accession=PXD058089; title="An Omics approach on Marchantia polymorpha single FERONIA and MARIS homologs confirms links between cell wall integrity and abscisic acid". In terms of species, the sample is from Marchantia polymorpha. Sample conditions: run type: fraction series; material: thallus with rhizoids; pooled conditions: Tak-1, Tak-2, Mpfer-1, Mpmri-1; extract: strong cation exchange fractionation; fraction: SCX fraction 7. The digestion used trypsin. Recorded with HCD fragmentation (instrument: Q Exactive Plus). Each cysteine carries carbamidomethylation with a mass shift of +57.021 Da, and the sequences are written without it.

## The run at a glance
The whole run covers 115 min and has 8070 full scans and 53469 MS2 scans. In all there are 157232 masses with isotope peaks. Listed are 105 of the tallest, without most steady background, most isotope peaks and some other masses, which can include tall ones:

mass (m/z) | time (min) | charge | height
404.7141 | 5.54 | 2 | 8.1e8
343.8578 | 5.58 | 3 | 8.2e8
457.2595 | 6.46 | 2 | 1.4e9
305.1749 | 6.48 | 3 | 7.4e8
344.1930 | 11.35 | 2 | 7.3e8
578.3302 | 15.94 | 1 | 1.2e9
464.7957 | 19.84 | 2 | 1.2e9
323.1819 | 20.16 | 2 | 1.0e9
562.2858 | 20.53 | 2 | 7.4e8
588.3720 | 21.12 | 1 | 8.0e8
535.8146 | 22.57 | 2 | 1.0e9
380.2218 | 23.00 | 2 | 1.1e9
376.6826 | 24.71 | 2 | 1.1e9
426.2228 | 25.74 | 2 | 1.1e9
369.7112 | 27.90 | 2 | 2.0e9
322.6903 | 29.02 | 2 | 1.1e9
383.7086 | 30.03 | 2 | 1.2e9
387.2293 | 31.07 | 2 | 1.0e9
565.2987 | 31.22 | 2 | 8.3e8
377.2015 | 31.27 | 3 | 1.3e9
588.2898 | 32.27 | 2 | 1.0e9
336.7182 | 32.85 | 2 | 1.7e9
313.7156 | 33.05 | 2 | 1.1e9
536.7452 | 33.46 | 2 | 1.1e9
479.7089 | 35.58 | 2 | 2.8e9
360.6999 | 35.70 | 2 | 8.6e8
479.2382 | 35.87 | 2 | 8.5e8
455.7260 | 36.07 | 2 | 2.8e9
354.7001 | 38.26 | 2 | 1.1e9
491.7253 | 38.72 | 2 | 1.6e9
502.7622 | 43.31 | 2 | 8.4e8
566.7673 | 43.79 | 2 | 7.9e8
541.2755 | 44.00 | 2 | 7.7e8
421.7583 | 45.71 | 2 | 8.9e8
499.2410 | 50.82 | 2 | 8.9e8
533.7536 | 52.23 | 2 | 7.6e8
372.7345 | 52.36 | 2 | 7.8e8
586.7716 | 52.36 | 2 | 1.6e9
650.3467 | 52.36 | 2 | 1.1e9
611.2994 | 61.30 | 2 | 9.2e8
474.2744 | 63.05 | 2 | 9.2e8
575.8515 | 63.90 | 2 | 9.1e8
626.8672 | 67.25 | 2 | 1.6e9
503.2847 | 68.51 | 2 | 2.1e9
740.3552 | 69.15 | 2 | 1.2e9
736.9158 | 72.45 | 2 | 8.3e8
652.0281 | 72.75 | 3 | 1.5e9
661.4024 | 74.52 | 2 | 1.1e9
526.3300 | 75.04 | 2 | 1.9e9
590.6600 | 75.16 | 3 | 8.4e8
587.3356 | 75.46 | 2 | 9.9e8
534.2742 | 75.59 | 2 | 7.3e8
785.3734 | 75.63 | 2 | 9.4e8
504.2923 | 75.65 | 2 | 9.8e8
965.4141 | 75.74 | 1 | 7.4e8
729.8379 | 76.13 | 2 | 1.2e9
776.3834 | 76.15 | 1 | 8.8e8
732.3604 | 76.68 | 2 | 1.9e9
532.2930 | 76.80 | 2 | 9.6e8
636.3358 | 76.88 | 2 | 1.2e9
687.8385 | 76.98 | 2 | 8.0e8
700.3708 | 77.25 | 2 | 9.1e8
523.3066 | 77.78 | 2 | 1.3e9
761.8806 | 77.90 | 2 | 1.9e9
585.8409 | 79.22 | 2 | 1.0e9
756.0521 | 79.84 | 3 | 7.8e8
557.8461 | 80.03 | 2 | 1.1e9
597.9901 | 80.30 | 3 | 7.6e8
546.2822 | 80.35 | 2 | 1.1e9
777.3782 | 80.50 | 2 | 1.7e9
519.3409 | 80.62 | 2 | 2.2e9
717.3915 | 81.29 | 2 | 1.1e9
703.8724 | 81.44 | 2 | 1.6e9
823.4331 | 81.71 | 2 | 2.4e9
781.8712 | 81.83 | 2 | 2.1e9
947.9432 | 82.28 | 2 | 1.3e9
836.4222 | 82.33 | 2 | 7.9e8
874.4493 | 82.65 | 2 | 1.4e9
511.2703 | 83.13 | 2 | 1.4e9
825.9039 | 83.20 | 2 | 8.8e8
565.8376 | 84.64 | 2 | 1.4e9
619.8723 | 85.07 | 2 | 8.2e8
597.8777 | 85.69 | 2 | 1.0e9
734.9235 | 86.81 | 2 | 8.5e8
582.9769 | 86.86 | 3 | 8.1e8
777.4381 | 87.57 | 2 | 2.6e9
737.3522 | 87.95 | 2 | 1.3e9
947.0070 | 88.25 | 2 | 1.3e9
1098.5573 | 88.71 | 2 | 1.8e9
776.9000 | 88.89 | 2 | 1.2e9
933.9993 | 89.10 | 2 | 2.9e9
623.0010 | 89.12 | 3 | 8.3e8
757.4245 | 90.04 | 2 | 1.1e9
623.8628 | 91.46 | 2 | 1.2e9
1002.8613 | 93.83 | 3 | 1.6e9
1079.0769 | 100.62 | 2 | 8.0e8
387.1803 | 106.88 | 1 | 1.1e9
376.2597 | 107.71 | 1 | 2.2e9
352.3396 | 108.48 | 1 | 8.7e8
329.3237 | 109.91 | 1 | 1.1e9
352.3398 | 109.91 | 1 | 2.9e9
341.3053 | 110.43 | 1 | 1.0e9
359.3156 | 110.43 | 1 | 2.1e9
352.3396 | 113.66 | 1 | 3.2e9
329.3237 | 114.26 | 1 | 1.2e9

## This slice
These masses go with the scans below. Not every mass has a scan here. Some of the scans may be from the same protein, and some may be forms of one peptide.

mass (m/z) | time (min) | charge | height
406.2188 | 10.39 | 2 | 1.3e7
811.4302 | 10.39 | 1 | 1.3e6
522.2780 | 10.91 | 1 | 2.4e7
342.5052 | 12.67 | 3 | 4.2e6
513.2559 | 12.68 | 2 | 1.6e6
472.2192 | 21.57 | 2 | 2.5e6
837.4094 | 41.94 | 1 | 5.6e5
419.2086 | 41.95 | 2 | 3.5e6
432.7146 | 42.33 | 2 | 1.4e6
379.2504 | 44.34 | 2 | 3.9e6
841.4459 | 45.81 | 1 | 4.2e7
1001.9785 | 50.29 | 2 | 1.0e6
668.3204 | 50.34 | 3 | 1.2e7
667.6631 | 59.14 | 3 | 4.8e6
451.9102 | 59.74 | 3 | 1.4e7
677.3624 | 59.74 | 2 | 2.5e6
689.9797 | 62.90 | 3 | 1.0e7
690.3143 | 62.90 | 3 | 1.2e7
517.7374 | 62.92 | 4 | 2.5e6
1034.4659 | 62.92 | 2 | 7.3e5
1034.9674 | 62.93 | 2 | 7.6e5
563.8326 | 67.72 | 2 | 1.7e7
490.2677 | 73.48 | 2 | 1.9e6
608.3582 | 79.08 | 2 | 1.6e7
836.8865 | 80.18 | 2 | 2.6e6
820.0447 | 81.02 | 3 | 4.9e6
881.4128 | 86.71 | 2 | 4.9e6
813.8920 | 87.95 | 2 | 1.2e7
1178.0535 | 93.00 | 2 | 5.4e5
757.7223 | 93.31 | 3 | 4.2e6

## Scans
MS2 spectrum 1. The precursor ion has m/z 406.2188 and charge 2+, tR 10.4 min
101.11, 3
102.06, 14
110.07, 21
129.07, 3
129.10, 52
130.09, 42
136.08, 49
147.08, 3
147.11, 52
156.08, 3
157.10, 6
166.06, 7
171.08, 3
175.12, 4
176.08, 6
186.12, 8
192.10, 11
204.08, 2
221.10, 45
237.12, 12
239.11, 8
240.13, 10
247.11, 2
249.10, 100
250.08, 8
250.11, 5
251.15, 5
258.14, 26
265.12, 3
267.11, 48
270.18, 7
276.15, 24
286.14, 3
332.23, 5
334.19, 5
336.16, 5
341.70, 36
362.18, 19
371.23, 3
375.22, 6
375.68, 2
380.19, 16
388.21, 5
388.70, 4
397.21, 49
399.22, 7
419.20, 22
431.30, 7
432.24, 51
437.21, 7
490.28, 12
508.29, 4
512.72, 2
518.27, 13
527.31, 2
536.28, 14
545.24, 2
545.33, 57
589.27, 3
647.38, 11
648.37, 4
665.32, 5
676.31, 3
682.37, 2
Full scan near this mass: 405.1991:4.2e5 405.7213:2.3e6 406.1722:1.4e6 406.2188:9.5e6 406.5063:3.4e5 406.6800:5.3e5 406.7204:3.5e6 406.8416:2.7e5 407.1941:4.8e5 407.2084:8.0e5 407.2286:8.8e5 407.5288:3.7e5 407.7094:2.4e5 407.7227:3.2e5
Matches:
1) EHLGVEK	secure, 99%
From: Proline iminopeptidase (Mp_1g20070, A0AAF6AS49)
Explained peaks:
* 101.11 = imm(K)
* 102.06 = a1
* 110.07 = imm(H)
* 129.10 = y1-H2O
* 130.09 = y1-NH3
* 147.11 = y1
* 157.10 = GV internal
* 239.11 = a2
* 249.10 = b2-H2O
* 251.15 = HL internal
* 258.14 = y2-H2O
* 267.11 = b2
* 270.18 = LGV internal
* 276.15 = y2
* 286.14 = GVE internal
* 341.70 = y6(2+)
* 362.18 = b3-H2O
* 375.22 = y3
* 380.19 = b3
* 397.21 = precursor-H2O(2+)
* 399.22 = LGVE internal
* 419.20 = b4-H2O
* 432.24 = y4
* 437.21 = b4
* 508.29 = a5
* 518.27 = b5-H2O
* 527.31 = y5-H2O
* 536.28 = b5
* 545.33 = y5
* 665.32 = b6

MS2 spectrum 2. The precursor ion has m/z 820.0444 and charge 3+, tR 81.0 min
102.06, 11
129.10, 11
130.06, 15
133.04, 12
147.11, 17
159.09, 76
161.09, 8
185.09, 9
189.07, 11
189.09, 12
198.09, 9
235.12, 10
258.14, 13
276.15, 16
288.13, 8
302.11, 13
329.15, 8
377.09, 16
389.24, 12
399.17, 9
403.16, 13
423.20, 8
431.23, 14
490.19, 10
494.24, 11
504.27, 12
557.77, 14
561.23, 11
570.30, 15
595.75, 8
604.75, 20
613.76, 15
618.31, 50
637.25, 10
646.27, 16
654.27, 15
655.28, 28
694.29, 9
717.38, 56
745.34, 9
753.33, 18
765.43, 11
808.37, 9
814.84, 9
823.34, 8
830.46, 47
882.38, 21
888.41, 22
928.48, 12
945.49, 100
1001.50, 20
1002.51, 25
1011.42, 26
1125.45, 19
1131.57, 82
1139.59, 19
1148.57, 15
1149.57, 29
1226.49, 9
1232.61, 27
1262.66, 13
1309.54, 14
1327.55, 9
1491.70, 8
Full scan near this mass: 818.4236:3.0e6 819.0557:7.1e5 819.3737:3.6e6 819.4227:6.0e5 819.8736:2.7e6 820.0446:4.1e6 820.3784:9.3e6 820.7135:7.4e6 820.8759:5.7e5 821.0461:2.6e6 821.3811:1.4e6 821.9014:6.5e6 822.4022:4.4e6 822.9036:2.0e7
Matches:
1) STPHACVEENTTWDLVNDIEK	secure, 99%
From: Proline iminopeptidase (Mp_1g20070, A0AAF6AS49)
Explained peaks:
* 102.06 = imm(E)
* 129.10 = y1-H2O
* 133.04 = imm(C(cam))
* 147.11 = y1
* 159.09 = imm(W)
* 161.09 = a2
* 189.09 = b2
* 235.12 = PH internal
* 258.14 = a3
* 276.15 = y2
* 288.13 = TW internal
* 302.11 = WD internal
* 329.15 = VND internal
* 389.24 = y3
* 403.16 = TWD internal
* 423.20 = b4
* 494.24 = b5
* 504.27 = y4
* 557.77 = y9-NH3(2+)
* 604.75 = b11-H2O(2+)
* 613.76 = b11(2+)
* 618.31 = y5
* 654.27 = b6
* 655.28 = b12-H2O(2+)
* 694.29 = PHACVE internal
* 717.38 = y6
* 753.33 = b7
* 814.84 = b14(2+)
* 830.46 = y7
* 882.38 = b8
* 945.49 = y8
* 1011.42 = b9
* 1125.45 = b10
* 1131.57 = y9
* 1232.61 = y10
* 1309.54 = b12-H2O
* 1327.55 = b12

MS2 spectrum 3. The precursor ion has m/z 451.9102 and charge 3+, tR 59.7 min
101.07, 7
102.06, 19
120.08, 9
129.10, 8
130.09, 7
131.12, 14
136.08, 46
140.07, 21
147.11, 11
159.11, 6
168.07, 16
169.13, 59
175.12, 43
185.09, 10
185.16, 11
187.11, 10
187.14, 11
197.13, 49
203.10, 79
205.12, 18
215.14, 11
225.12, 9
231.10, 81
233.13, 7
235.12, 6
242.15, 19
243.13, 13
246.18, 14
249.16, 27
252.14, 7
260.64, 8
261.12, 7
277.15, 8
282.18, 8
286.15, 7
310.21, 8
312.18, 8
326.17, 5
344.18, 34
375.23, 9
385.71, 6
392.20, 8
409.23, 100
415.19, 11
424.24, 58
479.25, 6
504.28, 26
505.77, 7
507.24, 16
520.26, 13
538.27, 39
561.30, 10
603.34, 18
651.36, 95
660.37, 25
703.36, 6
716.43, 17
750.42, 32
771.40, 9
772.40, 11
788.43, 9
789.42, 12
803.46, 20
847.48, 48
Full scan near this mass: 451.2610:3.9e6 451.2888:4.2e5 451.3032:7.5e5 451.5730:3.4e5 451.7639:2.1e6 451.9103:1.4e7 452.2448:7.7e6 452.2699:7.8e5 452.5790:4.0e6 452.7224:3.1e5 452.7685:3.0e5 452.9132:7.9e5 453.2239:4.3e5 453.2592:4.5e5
Matches:
1) TELYPVIEPHR	secure, 99%
From: Proline iminopeptidase (Mp_1g20070, A0AAF6AS49)
Explained peaks:
* 102.06 = imm(E)
* 136.08 = imm(Y)
* 169.13 = PV-CO internal
* 175.12 = y1
* 197.13 = PV internal
* 203.10 = a2
* 205.12 = y3(2+)
* 215.14 = EL-CO internal
* 225.12 = EL-H2O internal
* 231.10 = b2
* 233.13 = YP-CO internal
* 235.12 = PH internal
* 243.13 = EL internal
* 249.16 = LY-CO internal
* 260.64 = y4-H2O(2+)
* 261.12 = YP internal
* 277.15 = LY internal
* 310.21 = PVI internal
* 312.18 = y2
* 326.17 = b3-H2O
* 344.18 = b3
* 392.20 = y3-NH3
* 409.23 = y3
* 424.24 = y7(2+)
* 479.25 = a4
* 505.77 = y8(2+)
* 507.24 = b4
* 520.26 = y4-H2O
* 538.27 = y4
* 651.36 = y5
* 703.36 = b6
* 750.42 = y6
* 847.48 = y7

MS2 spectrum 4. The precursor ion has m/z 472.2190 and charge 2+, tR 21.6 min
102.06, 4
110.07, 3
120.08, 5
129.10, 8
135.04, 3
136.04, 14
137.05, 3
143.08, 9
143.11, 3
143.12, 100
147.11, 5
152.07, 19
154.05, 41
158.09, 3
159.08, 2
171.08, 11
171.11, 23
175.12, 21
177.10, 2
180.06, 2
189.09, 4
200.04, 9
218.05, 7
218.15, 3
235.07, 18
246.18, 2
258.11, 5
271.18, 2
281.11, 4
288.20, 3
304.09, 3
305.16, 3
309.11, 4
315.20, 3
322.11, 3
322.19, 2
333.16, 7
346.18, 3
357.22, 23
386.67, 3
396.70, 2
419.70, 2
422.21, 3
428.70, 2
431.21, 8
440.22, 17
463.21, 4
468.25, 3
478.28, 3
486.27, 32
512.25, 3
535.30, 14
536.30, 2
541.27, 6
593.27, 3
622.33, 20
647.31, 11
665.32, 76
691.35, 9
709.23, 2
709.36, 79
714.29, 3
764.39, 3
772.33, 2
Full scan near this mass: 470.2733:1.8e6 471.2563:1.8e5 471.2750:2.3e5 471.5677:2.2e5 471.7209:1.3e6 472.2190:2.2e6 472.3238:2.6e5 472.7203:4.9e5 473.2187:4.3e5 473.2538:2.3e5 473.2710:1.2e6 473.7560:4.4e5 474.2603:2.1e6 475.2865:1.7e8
Matches:
1) SM(ox)SSGGVFR	secure, 99%
From: Uncharacterized protein (Mp_5g02740, A0AAF6BEA5)
Explained peaks:
* 120.08 = imm(F)
* 158.09 = y1-NH3
* 171.08 = b2-CH4SO
* 175.12 = y1
* 235.07 = b2
* 258.11 = b3-CH4SO
* 304.09 = b3-H2O
* 305.16 = y2-NH3
* 322.11 = b3
* 322.19 = y2
* 346.18 = y7-H2O(2+)
* 396.70 = y8-CH4SO(2+)
* 419.70 = y8-H2O(2+)
* 428.70 = y8(2+)
* 440.22 = precursor-CH4SO(2+)
* 463.21 = precursor-H2O(2+)
* 478.28 = y4
* 535.30 = y5
* 622.33 = y6
* 691.35 = y7-H2O
* 709.36 = y7

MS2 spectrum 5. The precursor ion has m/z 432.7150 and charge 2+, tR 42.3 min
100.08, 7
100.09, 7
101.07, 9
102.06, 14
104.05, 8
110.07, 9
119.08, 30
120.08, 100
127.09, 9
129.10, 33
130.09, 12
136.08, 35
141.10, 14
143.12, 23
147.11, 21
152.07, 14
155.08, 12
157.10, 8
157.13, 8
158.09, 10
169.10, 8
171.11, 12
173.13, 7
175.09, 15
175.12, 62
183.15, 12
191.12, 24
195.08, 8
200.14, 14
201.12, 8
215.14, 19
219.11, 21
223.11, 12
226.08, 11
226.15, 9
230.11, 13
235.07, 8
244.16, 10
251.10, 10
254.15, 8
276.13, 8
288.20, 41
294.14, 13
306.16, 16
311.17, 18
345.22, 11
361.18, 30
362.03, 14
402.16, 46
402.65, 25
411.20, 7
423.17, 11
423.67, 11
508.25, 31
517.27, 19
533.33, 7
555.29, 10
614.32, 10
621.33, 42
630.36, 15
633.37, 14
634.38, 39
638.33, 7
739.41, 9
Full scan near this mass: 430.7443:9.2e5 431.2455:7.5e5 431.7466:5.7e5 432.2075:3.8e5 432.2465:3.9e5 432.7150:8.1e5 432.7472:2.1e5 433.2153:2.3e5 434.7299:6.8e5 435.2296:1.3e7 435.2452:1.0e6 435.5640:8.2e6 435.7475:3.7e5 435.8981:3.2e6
Matches:
1) ENLFADR	uncertain, 55%
2) DQIFDAR	outside chance, 10%
More than one sequence is compatible with the scan.
From: a variant or close relative of EF-hand domain-containing protein (MARPO_0015s0061, A0A2R6XGL4), if the peptide is right
Explained peaks for the leading candidate:
* 102.06 = a1
* 120.08 = imm(F)
* 158.09 = y1-NH3
* 175.12 = y1
* 226.08 = b2-H2O
* 311.17 = y5(2+)
* 361.18 = y3
* 508.25 = y4
* 621.33 = y5

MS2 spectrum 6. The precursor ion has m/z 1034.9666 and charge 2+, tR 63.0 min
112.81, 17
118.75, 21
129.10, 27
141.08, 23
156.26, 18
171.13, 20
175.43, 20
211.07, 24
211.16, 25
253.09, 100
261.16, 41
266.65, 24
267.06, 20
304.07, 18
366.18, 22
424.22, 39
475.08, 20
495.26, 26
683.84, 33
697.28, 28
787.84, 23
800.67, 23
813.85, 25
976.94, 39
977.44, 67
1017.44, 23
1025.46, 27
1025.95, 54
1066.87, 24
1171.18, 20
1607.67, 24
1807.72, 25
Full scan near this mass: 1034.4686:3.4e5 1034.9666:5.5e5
Matches:
1) DHISEDERDDFLTAYNK via the M+1 peak	probable, 90%
From: Proline iminopeptidase (Mp_1g20070, A0AAF6AS49)
Explained peaks:
* 129.10 = y1-H2O
* 253.09 = b2
* 261.16 = y2
* 366.18 = b3
* 424.22 = y3
* 495.26 = y4
* 697.28 = b6
* 813.85 = b14-H2O(2+)
* 976.94 = y16(2+)
* 977.44 = y16(2+) M+1
* 1025.46 = precursor-H2O(2+)
* 1025.95 = precursor-NH3(2+)

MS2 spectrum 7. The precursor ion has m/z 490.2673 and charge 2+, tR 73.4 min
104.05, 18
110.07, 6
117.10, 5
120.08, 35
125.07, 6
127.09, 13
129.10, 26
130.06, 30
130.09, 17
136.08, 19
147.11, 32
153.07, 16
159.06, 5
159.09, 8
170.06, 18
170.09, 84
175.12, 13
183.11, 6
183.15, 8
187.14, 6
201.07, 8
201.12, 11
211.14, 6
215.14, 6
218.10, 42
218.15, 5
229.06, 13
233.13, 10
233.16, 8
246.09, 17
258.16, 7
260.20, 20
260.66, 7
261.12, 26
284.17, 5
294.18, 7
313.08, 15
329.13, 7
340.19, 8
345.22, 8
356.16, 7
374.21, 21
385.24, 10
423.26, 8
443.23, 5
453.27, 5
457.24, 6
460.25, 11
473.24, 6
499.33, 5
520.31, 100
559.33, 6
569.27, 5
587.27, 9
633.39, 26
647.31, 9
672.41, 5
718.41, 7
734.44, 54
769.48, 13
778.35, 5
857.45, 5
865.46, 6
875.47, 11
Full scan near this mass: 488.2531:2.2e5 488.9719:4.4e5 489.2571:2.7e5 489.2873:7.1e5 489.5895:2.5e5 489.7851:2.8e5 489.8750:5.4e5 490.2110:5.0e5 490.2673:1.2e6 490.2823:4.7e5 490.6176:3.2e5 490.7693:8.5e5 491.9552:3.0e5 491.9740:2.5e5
Matches:
1) NMTLPYLK	secure, 99%
From: EF-hand domain-containing protein (MARPO_0015s0061, A0A2R6XGL4)
Explained peaks:
* 104.05 = imm(M)
* 129.10 = y1-H2O
* 130.09 = y1-NH3
* 136.08 = imm(Y)
* 147.11 = y1
* 218.10 = a2
* 229.06 = b2-NH3
* 246.09 = b2
* 260.20 = y2
* 260.66 = y4(2+)
* 329.13 = b3-H2O
* 374.21 = LPY internal
* 423.26 = y3
* 443.23 = MTLP internal
* 520.31 = y4
* 633.39 = y5
* 734.44 = y6

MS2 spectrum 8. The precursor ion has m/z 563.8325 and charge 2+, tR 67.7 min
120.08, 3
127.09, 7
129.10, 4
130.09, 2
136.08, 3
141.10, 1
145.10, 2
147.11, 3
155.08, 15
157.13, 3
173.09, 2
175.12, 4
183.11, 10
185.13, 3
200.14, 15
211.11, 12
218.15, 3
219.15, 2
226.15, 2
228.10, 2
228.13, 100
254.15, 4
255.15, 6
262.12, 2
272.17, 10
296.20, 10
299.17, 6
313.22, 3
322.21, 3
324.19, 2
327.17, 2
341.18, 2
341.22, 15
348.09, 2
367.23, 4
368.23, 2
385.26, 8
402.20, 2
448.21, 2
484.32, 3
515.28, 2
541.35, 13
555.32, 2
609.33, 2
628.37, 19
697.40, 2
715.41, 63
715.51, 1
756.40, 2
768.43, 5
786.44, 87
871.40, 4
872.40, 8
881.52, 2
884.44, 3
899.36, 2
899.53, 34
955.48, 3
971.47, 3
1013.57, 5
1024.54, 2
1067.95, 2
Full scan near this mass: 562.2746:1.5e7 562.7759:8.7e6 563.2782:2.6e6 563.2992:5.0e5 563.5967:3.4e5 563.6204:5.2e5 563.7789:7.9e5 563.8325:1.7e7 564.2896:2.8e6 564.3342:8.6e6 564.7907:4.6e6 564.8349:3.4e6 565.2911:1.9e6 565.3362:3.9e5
Matches:
1) LNIASSGVLPR	secure, 99%
From: Proline iminopeptidase (Mp_1g20070, A0AAF6AS49)
Explained peaks:
* 157.13 = IA-CO internal
* 175.12 = y1
* 185.13 = IA internal
* 200.14 = a2
* 211.11 = b2-NH3
* 228.13 = b2
* 255.15 = y2-NH3
* 272.17 = y2
* 299.17 = NIA internal
* 313.22 = a3
* 324.19 = b3-NH3
* 341.22 = b3
* 367.23 = GVLP internal
* 368.23 = y3-NH3
* 385.26 = y3
* 484.32 = y4
* 541.35 = y5
* 555.32 = precursor-NH3(2+)
* 628.37 = y6
* 697.40 = y7-H2O
* 715.41 = y7
* 768.43 = y8-H2O
* 786.44 = y8
* 881.52 = y9-H2O
* 899.53 = y9
* 1013.57 = y10

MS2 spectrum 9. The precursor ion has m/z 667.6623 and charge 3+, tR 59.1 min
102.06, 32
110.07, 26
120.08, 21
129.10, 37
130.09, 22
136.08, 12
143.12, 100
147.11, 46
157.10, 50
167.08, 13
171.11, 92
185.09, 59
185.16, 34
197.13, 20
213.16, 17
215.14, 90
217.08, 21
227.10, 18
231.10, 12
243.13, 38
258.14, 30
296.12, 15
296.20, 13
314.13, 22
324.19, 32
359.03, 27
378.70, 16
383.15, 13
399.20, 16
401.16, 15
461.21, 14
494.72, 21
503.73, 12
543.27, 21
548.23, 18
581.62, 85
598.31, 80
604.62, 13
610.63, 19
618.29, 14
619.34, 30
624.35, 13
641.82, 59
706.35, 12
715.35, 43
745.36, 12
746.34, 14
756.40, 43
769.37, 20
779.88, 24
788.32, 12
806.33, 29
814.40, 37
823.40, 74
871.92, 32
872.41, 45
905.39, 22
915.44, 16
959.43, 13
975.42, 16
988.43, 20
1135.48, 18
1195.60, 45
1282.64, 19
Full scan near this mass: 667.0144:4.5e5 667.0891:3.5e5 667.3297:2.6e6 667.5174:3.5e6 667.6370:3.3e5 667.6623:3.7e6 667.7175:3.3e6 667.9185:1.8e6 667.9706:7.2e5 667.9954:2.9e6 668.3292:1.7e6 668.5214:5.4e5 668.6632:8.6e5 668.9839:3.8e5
Matches:
1) AVSPSEFSPDNIHSQSAVK via the M+1 peak	secure, 99%
From: COBRA C-terminal domain-containing protein (Mp_1g18890, A0AAF6ARQ0)
Explained peaks:
* 102.06 = imm(E)
* 110.07 = imm(H)
* 120.08 = imm(F)
* 129.10 = y1-H2O
* 130.09 = y1-NH3
* 143.12 = a2
* 147.11 = y1
* 157.10 = SP-CO internal
* 167.08 = SP-H2O internal
* 171.11 = b2
* 185.09 = SP internal
* 217.08 = SE internal
* 258.14 = b3
* 296.12 = PSE-H2O internal
* 314.13 = PSE internal
* 378.70 = y7(2+)
* 401.16 = SPSE internal
* 548.23 = PSEFS internal
* 581.62 = y16(3+)
* 598.31 = y11(2+)
* 610.63 = y17(3+)
* 619.34 = y6
* 641.82 = y12(2+)
* 706.35 = y13-H2O(2+)
* 715.35 = y13(2+)
* 756.40 = y7
* 779.88 = y14(2+)
* 823.40 = y15(2+)
* 871.92 = y16(2+)
* 915.44 = y17(2+)
* 1195.60 = y11
* 1282.64 = y12

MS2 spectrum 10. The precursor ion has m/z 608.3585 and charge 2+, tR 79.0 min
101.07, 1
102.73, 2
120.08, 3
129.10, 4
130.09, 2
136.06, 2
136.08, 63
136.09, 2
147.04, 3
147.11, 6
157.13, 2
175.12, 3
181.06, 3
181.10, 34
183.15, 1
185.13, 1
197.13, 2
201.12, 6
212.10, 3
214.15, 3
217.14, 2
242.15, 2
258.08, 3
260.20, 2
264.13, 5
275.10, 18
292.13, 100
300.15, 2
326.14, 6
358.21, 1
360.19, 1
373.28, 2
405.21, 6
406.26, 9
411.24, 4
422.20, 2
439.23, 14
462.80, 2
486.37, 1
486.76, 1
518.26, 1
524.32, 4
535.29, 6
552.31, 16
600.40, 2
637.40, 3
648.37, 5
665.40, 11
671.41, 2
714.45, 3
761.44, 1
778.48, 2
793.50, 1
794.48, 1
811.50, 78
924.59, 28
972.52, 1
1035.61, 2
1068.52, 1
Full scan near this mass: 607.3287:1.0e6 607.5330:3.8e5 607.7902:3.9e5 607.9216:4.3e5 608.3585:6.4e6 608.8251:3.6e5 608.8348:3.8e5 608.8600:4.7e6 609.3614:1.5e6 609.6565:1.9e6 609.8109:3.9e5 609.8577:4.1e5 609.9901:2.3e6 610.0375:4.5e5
Matches:
1) YQIPNNLLIK	secure, 99%
From: Uncharacterized protein (Mp_5g02740, A0AAF6BEA5)
Explained peaks:
* 101.07 = imm(Q)
* 129.10 = y1-H2O
* 130.09 = y1-NH3
* 136.08 = imm(Y)
* 147.11 = y1
* 212.10 = PN internal
* 214.15 = QI-CO internal
* 242.15 = QI internal
* 260.20 = y2
* 264.13 = a2
* 275.10 = b2-NH3
* 292.13 = b2
* 326.14 = PNN internal
* 373.28 = y3
* 405.21 = b3
* 406.26 = y7(2+)
* 439.23 = IPNN internal
* 462.80 = y8(2+)
* 486.37 = y4
* 552.31 = PNNLL internal
* 600.40 = y5
* 665.40 = PNNLLI internal
* 714.45 = y6
* 794.48 = y7-NH3
* 811.50 = y7
* 924.59 = y8
* 1035.61 = y9-NH3

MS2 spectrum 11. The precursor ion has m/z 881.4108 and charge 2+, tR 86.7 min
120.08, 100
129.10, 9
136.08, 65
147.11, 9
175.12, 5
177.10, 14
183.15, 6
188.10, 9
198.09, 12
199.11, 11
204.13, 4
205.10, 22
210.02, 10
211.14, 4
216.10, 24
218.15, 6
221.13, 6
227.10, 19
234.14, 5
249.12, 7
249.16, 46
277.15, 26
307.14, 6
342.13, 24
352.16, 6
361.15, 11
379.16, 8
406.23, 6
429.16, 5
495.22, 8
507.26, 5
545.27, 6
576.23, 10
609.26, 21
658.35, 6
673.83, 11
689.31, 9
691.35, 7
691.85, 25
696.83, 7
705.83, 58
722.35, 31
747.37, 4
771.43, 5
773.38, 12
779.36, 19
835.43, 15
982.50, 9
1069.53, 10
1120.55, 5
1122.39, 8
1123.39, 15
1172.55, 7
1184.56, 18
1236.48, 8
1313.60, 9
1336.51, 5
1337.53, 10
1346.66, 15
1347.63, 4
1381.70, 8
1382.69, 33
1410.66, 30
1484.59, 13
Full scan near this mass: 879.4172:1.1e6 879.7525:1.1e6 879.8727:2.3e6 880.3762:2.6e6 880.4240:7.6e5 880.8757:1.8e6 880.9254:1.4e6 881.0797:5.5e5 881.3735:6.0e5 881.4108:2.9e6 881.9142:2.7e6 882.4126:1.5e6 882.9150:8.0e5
Matches:
1) GFFPEDSFILNNM(ox)SK	secure, 99%
From: Proline iminopeptidase (Mp_1g20070, A0AAF6AS49)
Explained peaks:
* 120.08 = imm(F)
* 129.10 = y1-H2O
* 147.11 = y1
* 177.10 = a2
* 199.11 = PE-CO internal
* 205.10 = b2
* 227.10 = PE internal
* 234.14 = y2
* 342.13 = PED internal
* 352.16 = b3
* 429.16 = PEDS internal
* 495.22 = y4
* 576.23 = PEDSF internal
* 609.26 = y5
* 658.35 = y6-CH4SO
* 673.83 = y12-CH4SO(2+)
* 689.31 = PEDSFI internal
* 696.83 = y12-H2O(2+)
* 705.83 = y12(2+)
* 722.35 = y6
* 747.37 = y13-CH4SO(2+)
* 771.43 = y7-CH4SO
* 779.36 = y13(2+)
* 835.43 = y7
* 982.50 = y8
* 1069.53 = y9
* 1120.55 = y10-CH4SO
* 1184.56 = y10
* 1313.60 = y11
* 1346.66 = y12-CH4SO
* 1410.66 = y12

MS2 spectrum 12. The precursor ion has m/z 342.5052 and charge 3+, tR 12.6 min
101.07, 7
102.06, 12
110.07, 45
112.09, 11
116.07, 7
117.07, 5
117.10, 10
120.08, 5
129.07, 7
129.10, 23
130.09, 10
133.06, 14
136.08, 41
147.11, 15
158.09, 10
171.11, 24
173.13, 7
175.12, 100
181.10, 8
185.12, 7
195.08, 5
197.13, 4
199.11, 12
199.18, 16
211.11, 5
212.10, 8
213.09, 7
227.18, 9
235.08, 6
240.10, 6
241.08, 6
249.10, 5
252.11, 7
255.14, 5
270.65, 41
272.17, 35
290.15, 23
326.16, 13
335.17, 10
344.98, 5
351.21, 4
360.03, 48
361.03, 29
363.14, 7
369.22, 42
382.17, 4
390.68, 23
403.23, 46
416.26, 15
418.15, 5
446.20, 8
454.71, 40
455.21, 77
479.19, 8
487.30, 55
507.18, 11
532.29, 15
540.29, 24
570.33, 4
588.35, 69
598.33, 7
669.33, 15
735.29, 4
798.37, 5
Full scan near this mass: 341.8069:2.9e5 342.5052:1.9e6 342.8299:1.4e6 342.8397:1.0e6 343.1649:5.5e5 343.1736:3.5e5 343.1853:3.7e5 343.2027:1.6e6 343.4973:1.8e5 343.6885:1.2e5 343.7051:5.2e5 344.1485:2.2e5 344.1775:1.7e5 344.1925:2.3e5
Matches:
1) VQEEHLDR	secure, 99%
From: DNL-type domain-containing protein (AXG93_961s1110, A0A176VRV1)
Explained peaks:
* 101.07 = imm(Q)
* 102.06 = imm(E)
* 110.07 = imm(H)
* 112.09 = imm(R-NH3)
* 158.09 = y1-NH3
* 175.12 = y1
* 211.11 = b2-NH3
* 270.65 = y4(2+)
* 290.15 = y2
* 326.16 = y5-H2O(2+)
* 390.68 = y6-H2O(2+)
* 403.23 = y3
* 454.71 = y7-H2O(2+)
* 455.21 = y7-NH3(2+)
* 540.29 = y4
* 669.33 = y5
* 798.37 = y6

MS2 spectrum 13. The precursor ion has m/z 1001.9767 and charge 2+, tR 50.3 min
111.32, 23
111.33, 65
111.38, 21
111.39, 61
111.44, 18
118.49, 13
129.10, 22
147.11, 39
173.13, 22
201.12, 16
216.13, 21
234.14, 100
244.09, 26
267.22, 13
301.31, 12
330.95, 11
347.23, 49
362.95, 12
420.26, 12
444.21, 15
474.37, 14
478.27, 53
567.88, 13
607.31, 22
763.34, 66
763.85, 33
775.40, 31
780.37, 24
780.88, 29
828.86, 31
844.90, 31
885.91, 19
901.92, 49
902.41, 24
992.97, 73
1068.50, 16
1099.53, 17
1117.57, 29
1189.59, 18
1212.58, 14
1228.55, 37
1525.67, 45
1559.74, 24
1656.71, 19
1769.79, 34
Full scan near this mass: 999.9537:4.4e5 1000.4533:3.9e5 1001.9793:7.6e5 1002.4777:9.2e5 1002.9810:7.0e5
Matches:
1) SLNEGGQEAGREPAEMLSK	secure, 99%
From: Proline iminopeptidase (Mp_1g20070, A0AAF6AS49)
Explained peaks:
* 129.10 = y1-H2O
* 147.11 = y1
* 173.13 = a2
* 201.12 = b2
* 216.13 = y2-H2O
* 234.14 = y2
* 244.09 = NE internal
* 347.23 = y3
* 444.21 = b4
* 478.27 = y4
* 607.31 = y5
* 763.34 = b15(2+)
* 775.40 = y7
* 780.37 = y15(2+)
* 780.88 = y15(2+) M+1
* 828.86 = b16(2+)
* 844.90 = y16(2+)
* 901.92 = y17(2+)
* 992.97 = precursor-H2O(2+)
* 1099.53 = b11
* 1117.57 = y10
* 1228.55 = b12
* 1525.67 = b15
* 1559.74 = y15
* 1656.71 = b16
* 1769.79 = b17

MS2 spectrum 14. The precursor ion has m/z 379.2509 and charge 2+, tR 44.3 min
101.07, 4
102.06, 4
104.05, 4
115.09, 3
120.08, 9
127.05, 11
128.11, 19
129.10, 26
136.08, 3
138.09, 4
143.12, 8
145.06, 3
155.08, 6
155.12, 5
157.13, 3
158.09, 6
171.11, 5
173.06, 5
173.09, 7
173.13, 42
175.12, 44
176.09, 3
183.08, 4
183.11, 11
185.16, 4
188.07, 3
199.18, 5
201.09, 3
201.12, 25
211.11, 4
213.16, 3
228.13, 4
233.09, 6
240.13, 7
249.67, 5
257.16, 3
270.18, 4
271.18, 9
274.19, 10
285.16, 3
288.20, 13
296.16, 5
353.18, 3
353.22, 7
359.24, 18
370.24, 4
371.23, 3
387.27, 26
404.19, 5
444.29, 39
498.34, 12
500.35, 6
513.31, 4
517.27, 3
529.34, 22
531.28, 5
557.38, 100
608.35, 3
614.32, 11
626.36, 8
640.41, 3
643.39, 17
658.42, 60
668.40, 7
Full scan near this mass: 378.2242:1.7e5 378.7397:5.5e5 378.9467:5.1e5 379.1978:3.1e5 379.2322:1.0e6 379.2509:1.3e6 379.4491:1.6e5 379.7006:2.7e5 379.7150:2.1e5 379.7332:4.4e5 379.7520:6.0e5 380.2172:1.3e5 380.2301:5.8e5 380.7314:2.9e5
Matches:
1) VTGIVLR	secure, 99%
From: Proline iminopeptidase (Mp_1g20070, A0AAF6AS49)
Explained peaks:
* 143.12 = GI-CO internal
* 158.09 = y1-NH3
* 171.11 = GI internal
* 173.13 = a2
* 175.12 = y1
* 183.11 = b2-H2O
* 185.16 = IV-CO internal
* 201.12 = b2
* 213.16 = IV internal
* 240.13 = b3-H2O
* 270.18 = GIV internal
* 271.18 = y2-NH3
* 288.20 = y2
* 353.22 = b4-H2O
* 370.24 = precursor-H2O(2+)
* 371.23 = b4
* 387.27 = y3
* 500.35 = y4
* 557.38 = y5
* 640.41 = y6-H2O
* 658.42 = y6
Likely interfering peptide: LNGIALR, charge 2, m/z 378.74; its peaks: b2 228.13, b3 285.16, y3 359.24, y5 529.34, y6 643.39

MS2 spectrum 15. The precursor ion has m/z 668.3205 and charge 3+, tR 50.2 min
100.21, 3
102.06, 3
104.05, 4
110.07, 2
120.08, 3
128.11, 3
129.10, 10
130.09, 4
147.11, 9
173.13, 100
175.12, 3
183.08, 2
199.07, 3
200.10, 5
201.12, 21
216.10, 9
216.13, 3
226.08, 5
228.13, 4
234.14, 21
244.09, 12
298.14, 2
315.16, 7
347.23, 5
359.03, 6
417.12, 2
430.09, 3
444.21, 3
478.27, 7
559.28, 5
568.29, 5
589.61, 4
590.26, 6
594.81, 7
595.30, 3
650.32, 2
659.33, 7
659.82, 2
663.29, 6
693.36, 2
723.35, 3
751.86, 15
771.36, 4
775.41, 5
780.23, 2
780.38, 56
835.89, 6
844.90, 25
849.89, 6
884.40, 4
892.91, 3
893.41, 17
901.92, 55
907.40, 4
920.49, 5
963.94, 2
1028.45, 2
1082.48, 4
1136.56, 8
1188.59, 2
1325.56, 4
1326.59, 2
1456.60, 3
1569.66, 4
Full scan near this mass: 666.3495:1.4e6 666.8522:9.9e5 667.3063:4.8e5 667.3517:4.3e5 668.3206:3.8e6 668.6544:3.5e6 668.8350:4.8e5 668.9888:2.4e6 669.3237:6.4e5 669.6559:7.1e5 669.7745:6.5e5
The same neutral mass as scan 13, in a different charge state and at about the same time. Recurring here: scan 13's y1, y2, y3, y4, y7, y15(2+), y16(2+) and y17(2+).
Matches:
1) SLNEGGQEAGREPAEMLSK	secure, 99%
From: Proline iminopeptidase (Mp_1g20070, A0AAF6AS49)
Explained peaks:
* 102.06 = imm(E)
* 104.05 = imm(M)
* 129.10 = y1-H2O
* 130.09 = y1-NH3
* 147.11 = y1
* 173.13 = a2
* 201.12 = b2
* 216.10 = NE-CO internal
* 216.13 = y2-H2O
* 226.08 = NE-H2O internal
* 228.13 = LN internal
* 234.14 = y2
* 244.09 = NE internal
* 298.14 = b3-NH3
* 315.16 = b3
* 347.23 = y3
* 444.21 = b4
* 478.27 = y4
* 559.28 = y10(2+)
* 594.81 = y11(2+)
* 650.32 = y12-H2O(2+)
* 659.33 = y12(2+)
* 723.35 = y13(2+)
* 751.86 = y14(2+)
* 771.36 = y15-H2O(2+)
* 775.41 = y7
* 780.38 = y15(2+)
* 835.89 = y16-H2O(2+)
* 844.90 = y16(2+)
* 892.91 = y17-H2O(2+)
* 893.41 = y17-NH3(2+)
* 901.92 = y17(2+)
* 1082.48 = b11-NH3
* 1188.59 = y11

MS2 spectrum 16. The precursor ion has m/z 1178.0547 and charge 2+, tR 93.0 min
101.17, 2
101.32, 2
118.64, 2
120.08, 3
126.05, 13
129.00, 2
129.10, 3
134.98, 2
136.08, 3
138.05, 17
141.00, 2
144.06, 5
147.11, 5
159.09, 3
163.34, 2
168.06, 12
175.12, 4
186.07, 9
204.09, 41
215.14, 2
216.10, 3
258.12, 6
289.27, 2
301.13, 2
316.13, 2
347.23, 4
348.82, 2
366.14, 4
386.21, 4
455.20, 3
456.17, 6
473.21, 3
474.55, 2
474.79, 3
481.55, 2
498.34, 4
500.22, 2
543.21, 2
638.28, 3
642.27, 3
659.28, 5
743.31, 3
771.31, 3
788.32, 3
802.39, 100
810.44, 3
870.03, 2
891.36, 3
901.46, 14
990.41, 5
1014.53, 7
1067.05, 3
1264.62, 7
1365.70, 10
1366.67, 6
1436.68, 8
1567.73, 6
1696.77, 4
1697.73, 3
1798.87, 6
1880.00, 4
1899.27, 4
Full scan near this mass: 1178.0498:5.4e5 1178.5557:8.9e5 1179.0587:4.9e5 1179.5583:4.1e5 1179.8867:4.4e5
Matches:
1) AWTNWEMATSYLVPNEDSLK	secure, 99%
From: Proline iminopeptidase (Mp_1g20070, A0AAF6AS49)
Explained peaks:
* 129.10 = y1-H2O
* 136.08 = imm(Y)
* 147.11 = y1
* 159.09 = imm(W)
* 216.10 = TN internal
* 258.12 = b2
* 301.13 = NW internal
* 347.23 = y3
* 455.20 = b4-H2O
* 456.17 = PNED internal
* 473.21 = b4
* 642.27 = b5-NH3
* 659.28 = b5
* 771.31 = b6-NH3
* 788.32 = b6
* 802.39 = y7
* 901.46 = y8
* 990.41 = b8
* 1014.53 = y9
* 1264.62 = y11
* 1365.70 = y12
* 1567.73 = y14
* 1696.77 = y15

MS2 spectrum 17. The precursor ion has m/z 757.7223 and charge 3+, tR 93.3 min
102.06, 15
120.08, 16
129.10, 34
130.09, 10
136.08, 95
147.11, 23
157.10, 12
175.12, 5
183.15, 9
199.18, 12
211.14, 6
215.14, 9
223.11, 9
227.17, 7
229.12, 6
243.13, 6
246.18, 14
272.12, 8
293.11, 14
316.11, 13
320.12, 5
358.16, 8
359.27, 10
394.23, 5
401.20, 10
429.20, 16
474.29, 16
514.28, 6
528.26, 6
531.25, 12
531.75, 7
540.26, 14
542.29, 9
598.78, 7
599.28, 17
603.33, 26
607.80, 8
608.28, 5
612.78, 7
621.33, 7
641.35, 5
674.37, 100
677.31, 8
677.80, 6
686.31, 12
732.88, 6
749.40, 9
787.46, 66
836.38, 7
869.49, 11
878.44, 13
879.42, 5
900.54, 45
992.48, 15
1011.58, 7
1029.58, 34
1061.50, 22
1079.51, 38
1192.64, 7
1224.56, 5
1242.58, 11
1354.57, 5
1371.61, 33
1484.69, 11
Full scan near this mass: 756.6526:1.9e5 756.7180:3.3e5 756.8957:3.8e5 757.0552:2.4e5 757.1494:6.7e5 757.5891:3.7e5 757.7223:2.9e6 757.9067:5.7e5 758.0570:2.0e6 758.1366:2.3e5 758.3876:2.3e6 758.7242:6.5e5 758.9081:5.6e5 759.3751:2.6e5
Matches:
1) GVDLVHGAENSYELLAEDLVK	secure, 99%
From: DNL-type domain-containing protein (AXG93_961s1110, A0A176VRV1)
Explained peaks:
* 102.06 = imm(E)
* 129.10 = a2
* 130.09 = y1-NH3
* 136.08 = imm(Y)
* 147.11 = y1
* 157.10 = b2
* 199.18 = LL-CO internal
* 215.14 = EL-CO internal
* 227.17 = LL internal
* 229.12 = DL internal
* 243.13 = EL internal
* 246.18 = y2
* 272.12 = b3
* 293.11 = YE internal
* 316.11 = AED internal
* 358.16 = EDL internal
* 359.27 = y3
* 394.23 = y7(2+)
* 429.20 = LAED internal
* 474.29 = y4
* 531.25 = b11-H2O(2+)
* 531.75 = b11-NH3(2+)
* 540.26 = b11(2+)
* 603.33 = y5
* 612.78 = b12-H2O(2+)
* 621.33 = b6
* 674.37 = y6
* 677.31 = b13-H2O(2+)
* 677.80 = b13-NH3(2+)
* 686.31 = b13(2+)
* 749.40 = b8
* 787.46 = y7
* 878.44 = b9
* 900.54 = y8
* 992.48 = b10
* 1029.58 = y9
* 1061.50 = b11-H2O
* 1079.51 = b11
* 1192.64 = y10
* 1224.56 = b12-H2O
* 1242.58 = b12
* 1371.61 = b13
* 1484.69 = b14

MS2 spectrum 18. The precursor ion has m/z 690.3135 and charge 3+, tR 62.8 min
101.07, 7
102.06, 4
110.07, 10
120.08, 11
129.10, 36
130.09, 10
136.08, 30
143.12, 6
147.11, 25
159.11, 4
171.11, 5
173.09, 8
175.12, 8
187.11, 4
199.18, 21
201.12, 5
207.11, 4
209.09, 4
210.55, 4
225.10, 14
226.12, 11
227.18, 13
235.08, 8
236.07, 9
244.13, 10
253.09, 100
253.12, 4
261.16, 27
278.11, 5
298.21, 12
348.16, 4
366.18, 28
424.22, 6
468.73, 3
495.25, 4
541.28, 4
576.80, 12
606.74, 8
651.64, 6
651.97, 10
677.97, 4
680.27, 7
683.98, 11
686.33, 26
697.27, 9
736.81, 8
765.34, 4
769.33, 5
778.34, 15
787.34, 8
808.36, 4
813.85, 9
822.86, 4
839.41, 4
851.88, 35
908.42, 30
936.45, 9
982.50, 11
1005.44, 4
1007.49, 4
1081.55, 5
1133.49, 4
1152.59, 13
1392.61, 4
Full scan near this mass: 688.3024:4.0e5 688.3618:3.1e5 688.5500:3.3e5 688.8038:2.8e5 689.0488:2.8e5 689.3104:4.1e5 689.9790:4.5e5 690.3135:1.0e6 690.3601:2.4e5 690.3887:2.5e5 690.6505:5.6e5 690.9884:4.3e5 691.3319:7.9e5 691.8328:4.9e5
Matches:
1) DHISEDERDDFLTAYNK via the M+1 peak	secure, 99%
From: Proline iminopeptidase (Mp_1g20070, A0AAF6AS49)
Explained peaks:
* 102.06 = imm(E)
* 110.07 = imm(H)
* 120.08 = imm(F)
* 129.10 = y1-H2O
* 130.09 = y1-NH3
* 136.08 = imm(Y)
* 147.11 = y1
* 173.09 = TA internal
* 201.12 = IS internal
* 225.10 = a2
* 235.08 = b2-H2O
* 244.13 = y2-NH3
* 253.09 = b2
* 261.16 = y2
* 278.11 = YN internal
* 348.16 = b3-H2O
* 366.18 = b3
* 424.22 = y3
* 495.25 = y4
* 606.74 = b10(2+)
* 651.64 = y16(3+)
* 651.97 = y16(3+) M+1
* 680.27 = b11(2+)
* 683.98 = precursor-H2O(3+)
* 686.33 = y11(2+)
* 697.27 = b6
* 736.81 = b12(2+)
* 778.34 = b13-H2O(2+)
* 787.34 = b13(2+)
* 808.36 = y13(2+)
* 813.85 = b14-H2O(2+)
* 822.86 = b14(2+)
* 851.88 = y14(2+)
* 908.42 = y15(2+)

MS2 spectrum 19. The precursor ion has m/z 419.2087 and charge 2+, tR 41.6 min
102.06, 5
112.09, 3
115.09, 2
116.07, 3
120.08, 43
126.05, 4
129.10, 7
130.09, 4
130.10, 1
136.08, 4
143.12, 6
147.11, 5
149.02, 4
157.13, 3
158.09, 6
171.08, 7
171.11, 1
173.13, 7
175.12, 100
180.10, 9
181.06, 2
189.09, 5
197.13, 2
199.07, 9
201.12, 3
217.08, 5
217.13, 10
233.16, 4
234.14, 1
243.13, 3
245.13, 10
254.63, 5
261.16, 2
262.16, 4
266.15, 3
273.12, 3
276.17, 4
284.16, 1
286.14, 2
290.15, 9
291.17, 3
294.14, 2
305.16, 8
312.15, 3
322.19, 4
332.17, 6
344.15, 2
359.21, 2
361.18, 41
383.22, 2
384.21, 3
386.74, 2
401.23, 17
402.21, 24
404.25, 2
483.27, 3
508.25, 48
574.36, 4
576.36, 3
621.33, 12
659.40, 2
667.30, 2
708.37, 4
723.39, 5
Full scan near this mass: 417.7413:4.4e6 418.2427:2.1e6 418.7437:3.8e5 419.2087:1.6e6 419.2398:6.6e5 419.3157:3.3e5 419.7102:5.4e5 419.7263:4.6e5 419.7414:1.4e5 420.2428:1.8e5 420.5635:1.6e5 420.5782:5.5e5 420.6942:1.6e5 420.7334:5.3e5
Matches:
1) ESLFADR	secure, 99%
From: EF-hand domain-containing protein (MARPO_0015s0061, A0A2R6XGL4)
Explained peaks:
* 102.06 = a1
* 112.09 = imm(R-NH3)
* 120.08 = imm(F)
* 158.09 = y1-NH3
* 173.13 = SL-CO internal
* 175.12 = y1
* 189.09 = a2
* 199.07 = b2-H2O
* 201.12 = SL internal
* 217.08 = b2
* 233.16 = LF-CO internal
* 254.63 = y4(2+)
* 261.16 = LF internal
* 273.12 = y2-NH3
* 290.15 = y2
* 312.15 = b3-H2O
* 344.15 = y3-NH3
* 361.18 = y3
* 508.25 = y4
* 621.33 = y5
* 708.37 = y6

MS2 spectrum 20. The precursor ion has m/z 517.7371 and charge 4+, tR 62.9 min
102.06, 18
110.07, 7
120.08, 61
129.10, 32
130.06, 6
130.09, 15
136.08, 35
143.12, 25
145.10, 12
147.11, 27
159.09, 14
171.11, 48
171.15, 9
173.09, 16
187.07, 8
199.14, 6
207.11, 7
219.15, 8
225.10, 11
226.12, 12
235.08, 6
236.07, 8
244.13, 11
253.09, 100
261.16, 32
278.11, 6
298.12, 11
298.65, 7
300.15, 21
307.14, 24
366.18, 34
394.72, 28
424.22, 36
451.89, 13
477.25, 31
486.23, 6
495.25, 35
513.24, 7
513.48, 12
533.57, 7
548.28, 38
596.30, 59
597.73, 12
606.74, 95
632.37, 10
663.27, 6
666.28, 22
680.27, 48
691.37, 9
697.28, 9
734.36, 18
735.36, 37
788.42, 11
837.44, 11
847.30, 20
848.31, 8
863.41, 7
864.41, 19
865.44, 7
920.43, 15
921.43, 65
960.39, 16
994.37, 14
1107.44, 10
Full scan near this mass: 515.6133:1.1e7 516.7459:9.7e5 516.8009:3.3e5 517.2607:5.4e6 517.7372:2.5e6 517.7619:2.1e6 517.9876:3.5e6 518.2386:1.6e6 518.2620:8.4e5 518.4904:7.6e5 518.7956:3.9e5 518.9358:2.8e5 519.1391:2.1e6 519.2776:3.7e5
Matches:
1) DHISEDERDDFLTAYNK	secure, 99%
From: Proline iminopeptidase (Mp_1g20070, A0AAF6AS49)
Explained peaks:
* 102.06 = imm(E)
* 110.07 = imm(H)
* 120.08 = imm(F)
* 129.10 = y1-H2O
* 130.09 = y1-NH3
* 136.08 = imm(Y)
* 145.10 = TA-CO internal
* 147.11 = y1
* 173.09 = TA internal
* 225.10 = a2
* 235.08 = b2-H2O
* 244.13 = y2-NH3
* 253.09 = b2
* 261.16 = y2
* 278.11 = YN internal
* 298.65 = y5(2+)
* 366.18 = b3
* 424.22 = y3
* 477.25 = y4-H2O
* 495.25 = y4
* 513.24 = precursor-H2O(4+)
* 513.48 = precursor-NH3(4+)
* 596.30 = y5
* 597.73 = b10-H2O(2+)
* 606.74 = b10(2+)
* 680.27 = b11(2+)
* 691.37 = y6-H2O
* 697.28 = b6

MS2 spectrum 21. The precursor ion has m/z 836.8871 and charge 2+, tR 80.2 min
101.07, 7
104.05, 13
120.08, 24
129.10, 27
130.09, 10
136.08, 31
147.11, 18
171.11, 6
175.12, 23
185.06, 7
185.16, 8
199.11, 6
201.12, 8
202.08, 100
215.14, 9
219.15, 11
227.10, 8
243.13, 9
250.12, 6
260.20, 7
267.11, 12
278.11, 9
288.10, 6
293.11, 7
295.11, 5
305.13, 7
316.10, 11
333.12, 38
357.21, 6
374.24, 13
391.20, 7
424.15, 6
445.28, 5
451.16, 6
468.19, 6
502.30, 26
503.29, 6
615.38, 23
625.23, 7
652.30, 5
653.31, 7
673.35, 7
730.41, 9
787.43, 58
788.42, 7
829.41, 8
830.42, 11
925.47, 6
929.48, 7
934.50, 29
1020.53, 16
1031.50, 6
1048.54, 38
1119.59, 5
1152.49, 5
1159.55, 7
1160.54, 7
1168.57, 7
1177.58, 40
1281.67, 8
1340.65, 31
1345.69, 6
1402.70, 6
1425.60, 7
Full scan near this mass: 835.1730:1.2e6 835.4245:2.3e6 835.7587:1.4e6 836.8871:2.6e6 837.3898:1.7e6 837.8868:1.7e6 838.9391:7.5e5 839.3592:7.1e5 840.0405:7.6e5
Matches:
1) SNMYENFGDLGANIK	secure, 99%
From: Uncharacterized protein (Mp_5g03800, A0AAF6BEN3)
Explained peaks:
* 104.05 = imm(M)
* 120.08 = imm(F)
* 129.10 = y1-H2O
* 130.09 = y1-NH3
* 136.08 = imm(Y)
* 147.11 = y1
* 171.11 = LG internal
* 185.06 = b2-NH3
* 202.08 = b2
* 260.20 = y2
* 267.11 = MY-CO internal
* 293.11 = YE internal
* 295.11 = MY internal
* 305.13 = a3
* 316.10 = b3-NH3
* 333.12 = b3
* 357.21 = y3-NH3
* 374.24 = y3
* 424.15 = MYE internal
* 445.28 = y4
* 502.30 = y5
* 615.38 = y6
* 625.23 = b5
* 730.41 = y7
* 787.43 = y8
* 934.50 = y9
* 1048.54 = y10
* 1177.58 = y11
* 1340.65 = y12

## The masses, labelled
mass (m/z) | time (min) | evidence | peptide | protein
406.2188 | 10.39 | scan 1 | EHLGVEK | Proline iminopeptidase (A0AAF6AS49)
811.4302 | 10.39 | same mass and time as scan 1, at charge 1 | EHLGVEK | Proline iminopeptidase (A0AAF6AS49)
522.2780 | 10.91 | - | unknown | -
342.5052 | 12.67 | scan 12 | VQEEHLDR | DNL-type domain-containing protein (A0A176VRV1)
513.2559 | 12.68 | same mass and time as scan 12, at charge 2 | VQEEHLDR | DNL-type domain-containing protein (A0A176VRV1)
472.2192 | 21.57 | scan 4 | SM(ox)SSGGVFR | Uncharacterized protein (A0AAF6BEA5)
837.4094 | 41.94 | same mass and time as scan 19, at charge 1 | ESLFADR | EF-hand domain-containing protein (A0A2R6XGL4)
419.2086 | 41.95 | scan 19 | ESLFADR | EF-hand domain-containing protein (A0A2R6XGL4)
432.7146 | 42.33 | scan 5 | ENLFADR (uncertain) | a variant or close relative of EF-hand domain-containing protein (A0A2R6XGL4), if the peptide is right
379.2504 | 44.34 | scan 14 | VTGIVLR | Proline iminopeptidase (A0AAF6AS49)
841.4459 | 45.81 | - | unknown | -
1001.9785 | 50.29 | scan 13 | SLNEGGQEAGREPAEMLSK | Proline iminopeptidase (A0AAF6AS49)
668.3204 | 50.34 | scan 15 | SLNEGGQEAGREPAEMLSK | Proline iminopeptidase (A0AAF6AS49)
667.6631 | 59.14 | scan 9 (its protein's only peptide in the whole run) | AVSPSEFSPDNIHSQSAVK via the M+1 peak | COBRA C-terminal domain-containing protein (A0AAF6ARQ0) (rests on one peptide)
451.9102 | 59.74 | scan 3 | TELYPVIEPHR | Proline iminopeptidase (A0AAF6AS49)
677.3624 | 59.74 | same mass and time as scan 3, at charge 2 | TELYPVIEPHR | Proline iminopeptidase (A0AAF6AS49)
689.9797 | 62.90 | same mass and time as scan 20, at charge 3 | DHISEDERDDFLTAYNK | Proline iminopeptidase (A0AAF6AS49)
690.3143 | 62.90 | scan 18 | DHISEDERDDFLTAYNK via the M+1 peak | Proline iminopeptidase (A0AAF6AS49)
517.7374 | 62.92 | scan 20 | DHISEDERDDFLTAYNK | Proline iminopeptidase (A0AAF6AS49)
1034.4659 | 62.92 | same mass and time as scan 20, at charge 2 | DHISEDERDDFLTAYNK | Proline iminopeptidase (A0AAF6AS49)
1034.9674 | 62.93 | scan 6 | DHISEDERDDFLTAYNK via the M+1 peak | Proline iminopeptidase (A0AAF6AS49)
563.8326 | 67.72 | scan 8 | LNIASSGVLPR | Proline iminopeptidase (A0AAF6AS49)
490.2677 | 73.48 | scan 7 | NMTLPYLK | EF-hand domain-containing protein (A0A2R6XGL4)
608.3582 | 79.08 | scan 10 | YQIPNNLLIK | Uncharacterized protein (A0AAF6BEA5)
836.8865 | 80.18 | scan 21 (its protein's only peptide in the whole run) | SNMYENFGDLGANIK | Uncharacterized protein (A0AAF6BEN3) (rests on one peptide)
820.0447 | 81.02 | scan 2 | STPHACVEENTTWDLVNDIEK | Proline iminopeptidase (A0AAF6AS49)
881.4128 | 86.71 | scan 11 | GFFPEDSFILNNM(ox)SK | Proline iminopeptidase (A0AAF6AS49)
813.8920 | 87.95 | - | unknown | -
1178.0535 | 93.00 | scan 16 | AWTNWEMATSYLVPNEDSLK | Proline iminopeptidase (A0AAF6AS49)
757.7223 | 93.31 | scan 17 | GVDLVHGAENSYELLAEDLVK | DNL-type domain-containing protein (A0A176VRV1)

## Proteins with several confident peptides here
- Scans 1, 2, 3, 6, 8, 11, 13, 14, 15, 16, 18 and 20: 9 peptides of Proline iminopeptidase (Mp_1g20070, A0AAF6AS49). These scans cover residues 47-87, 149-169, 172-178, 202-208, 239-255, 271-290 and 313-327 of its 408 residues.
- Scans 4 and 10: 2 peptides of Uncharacterized protein (Mp_5g02740, A0AAF6BEA5). These scans cover residues 333-342 and 362-370 of its 426 residues.
- Scans 7 and 19: 2 peptides of EF-hand domain-containing protein (MARPO_0015s0061, A0A2R6XGL4). These scans cover residues 88-94 and 206-213 of its 232 residues. Scan 5 may belong here too.
- Scans 12 and 17: 2 peptides of DNL-type domain-containing protein (AXG93_961s1110, A0A176VRV1). These scans cover residues 128-135 and 172-192 of its 217 residues.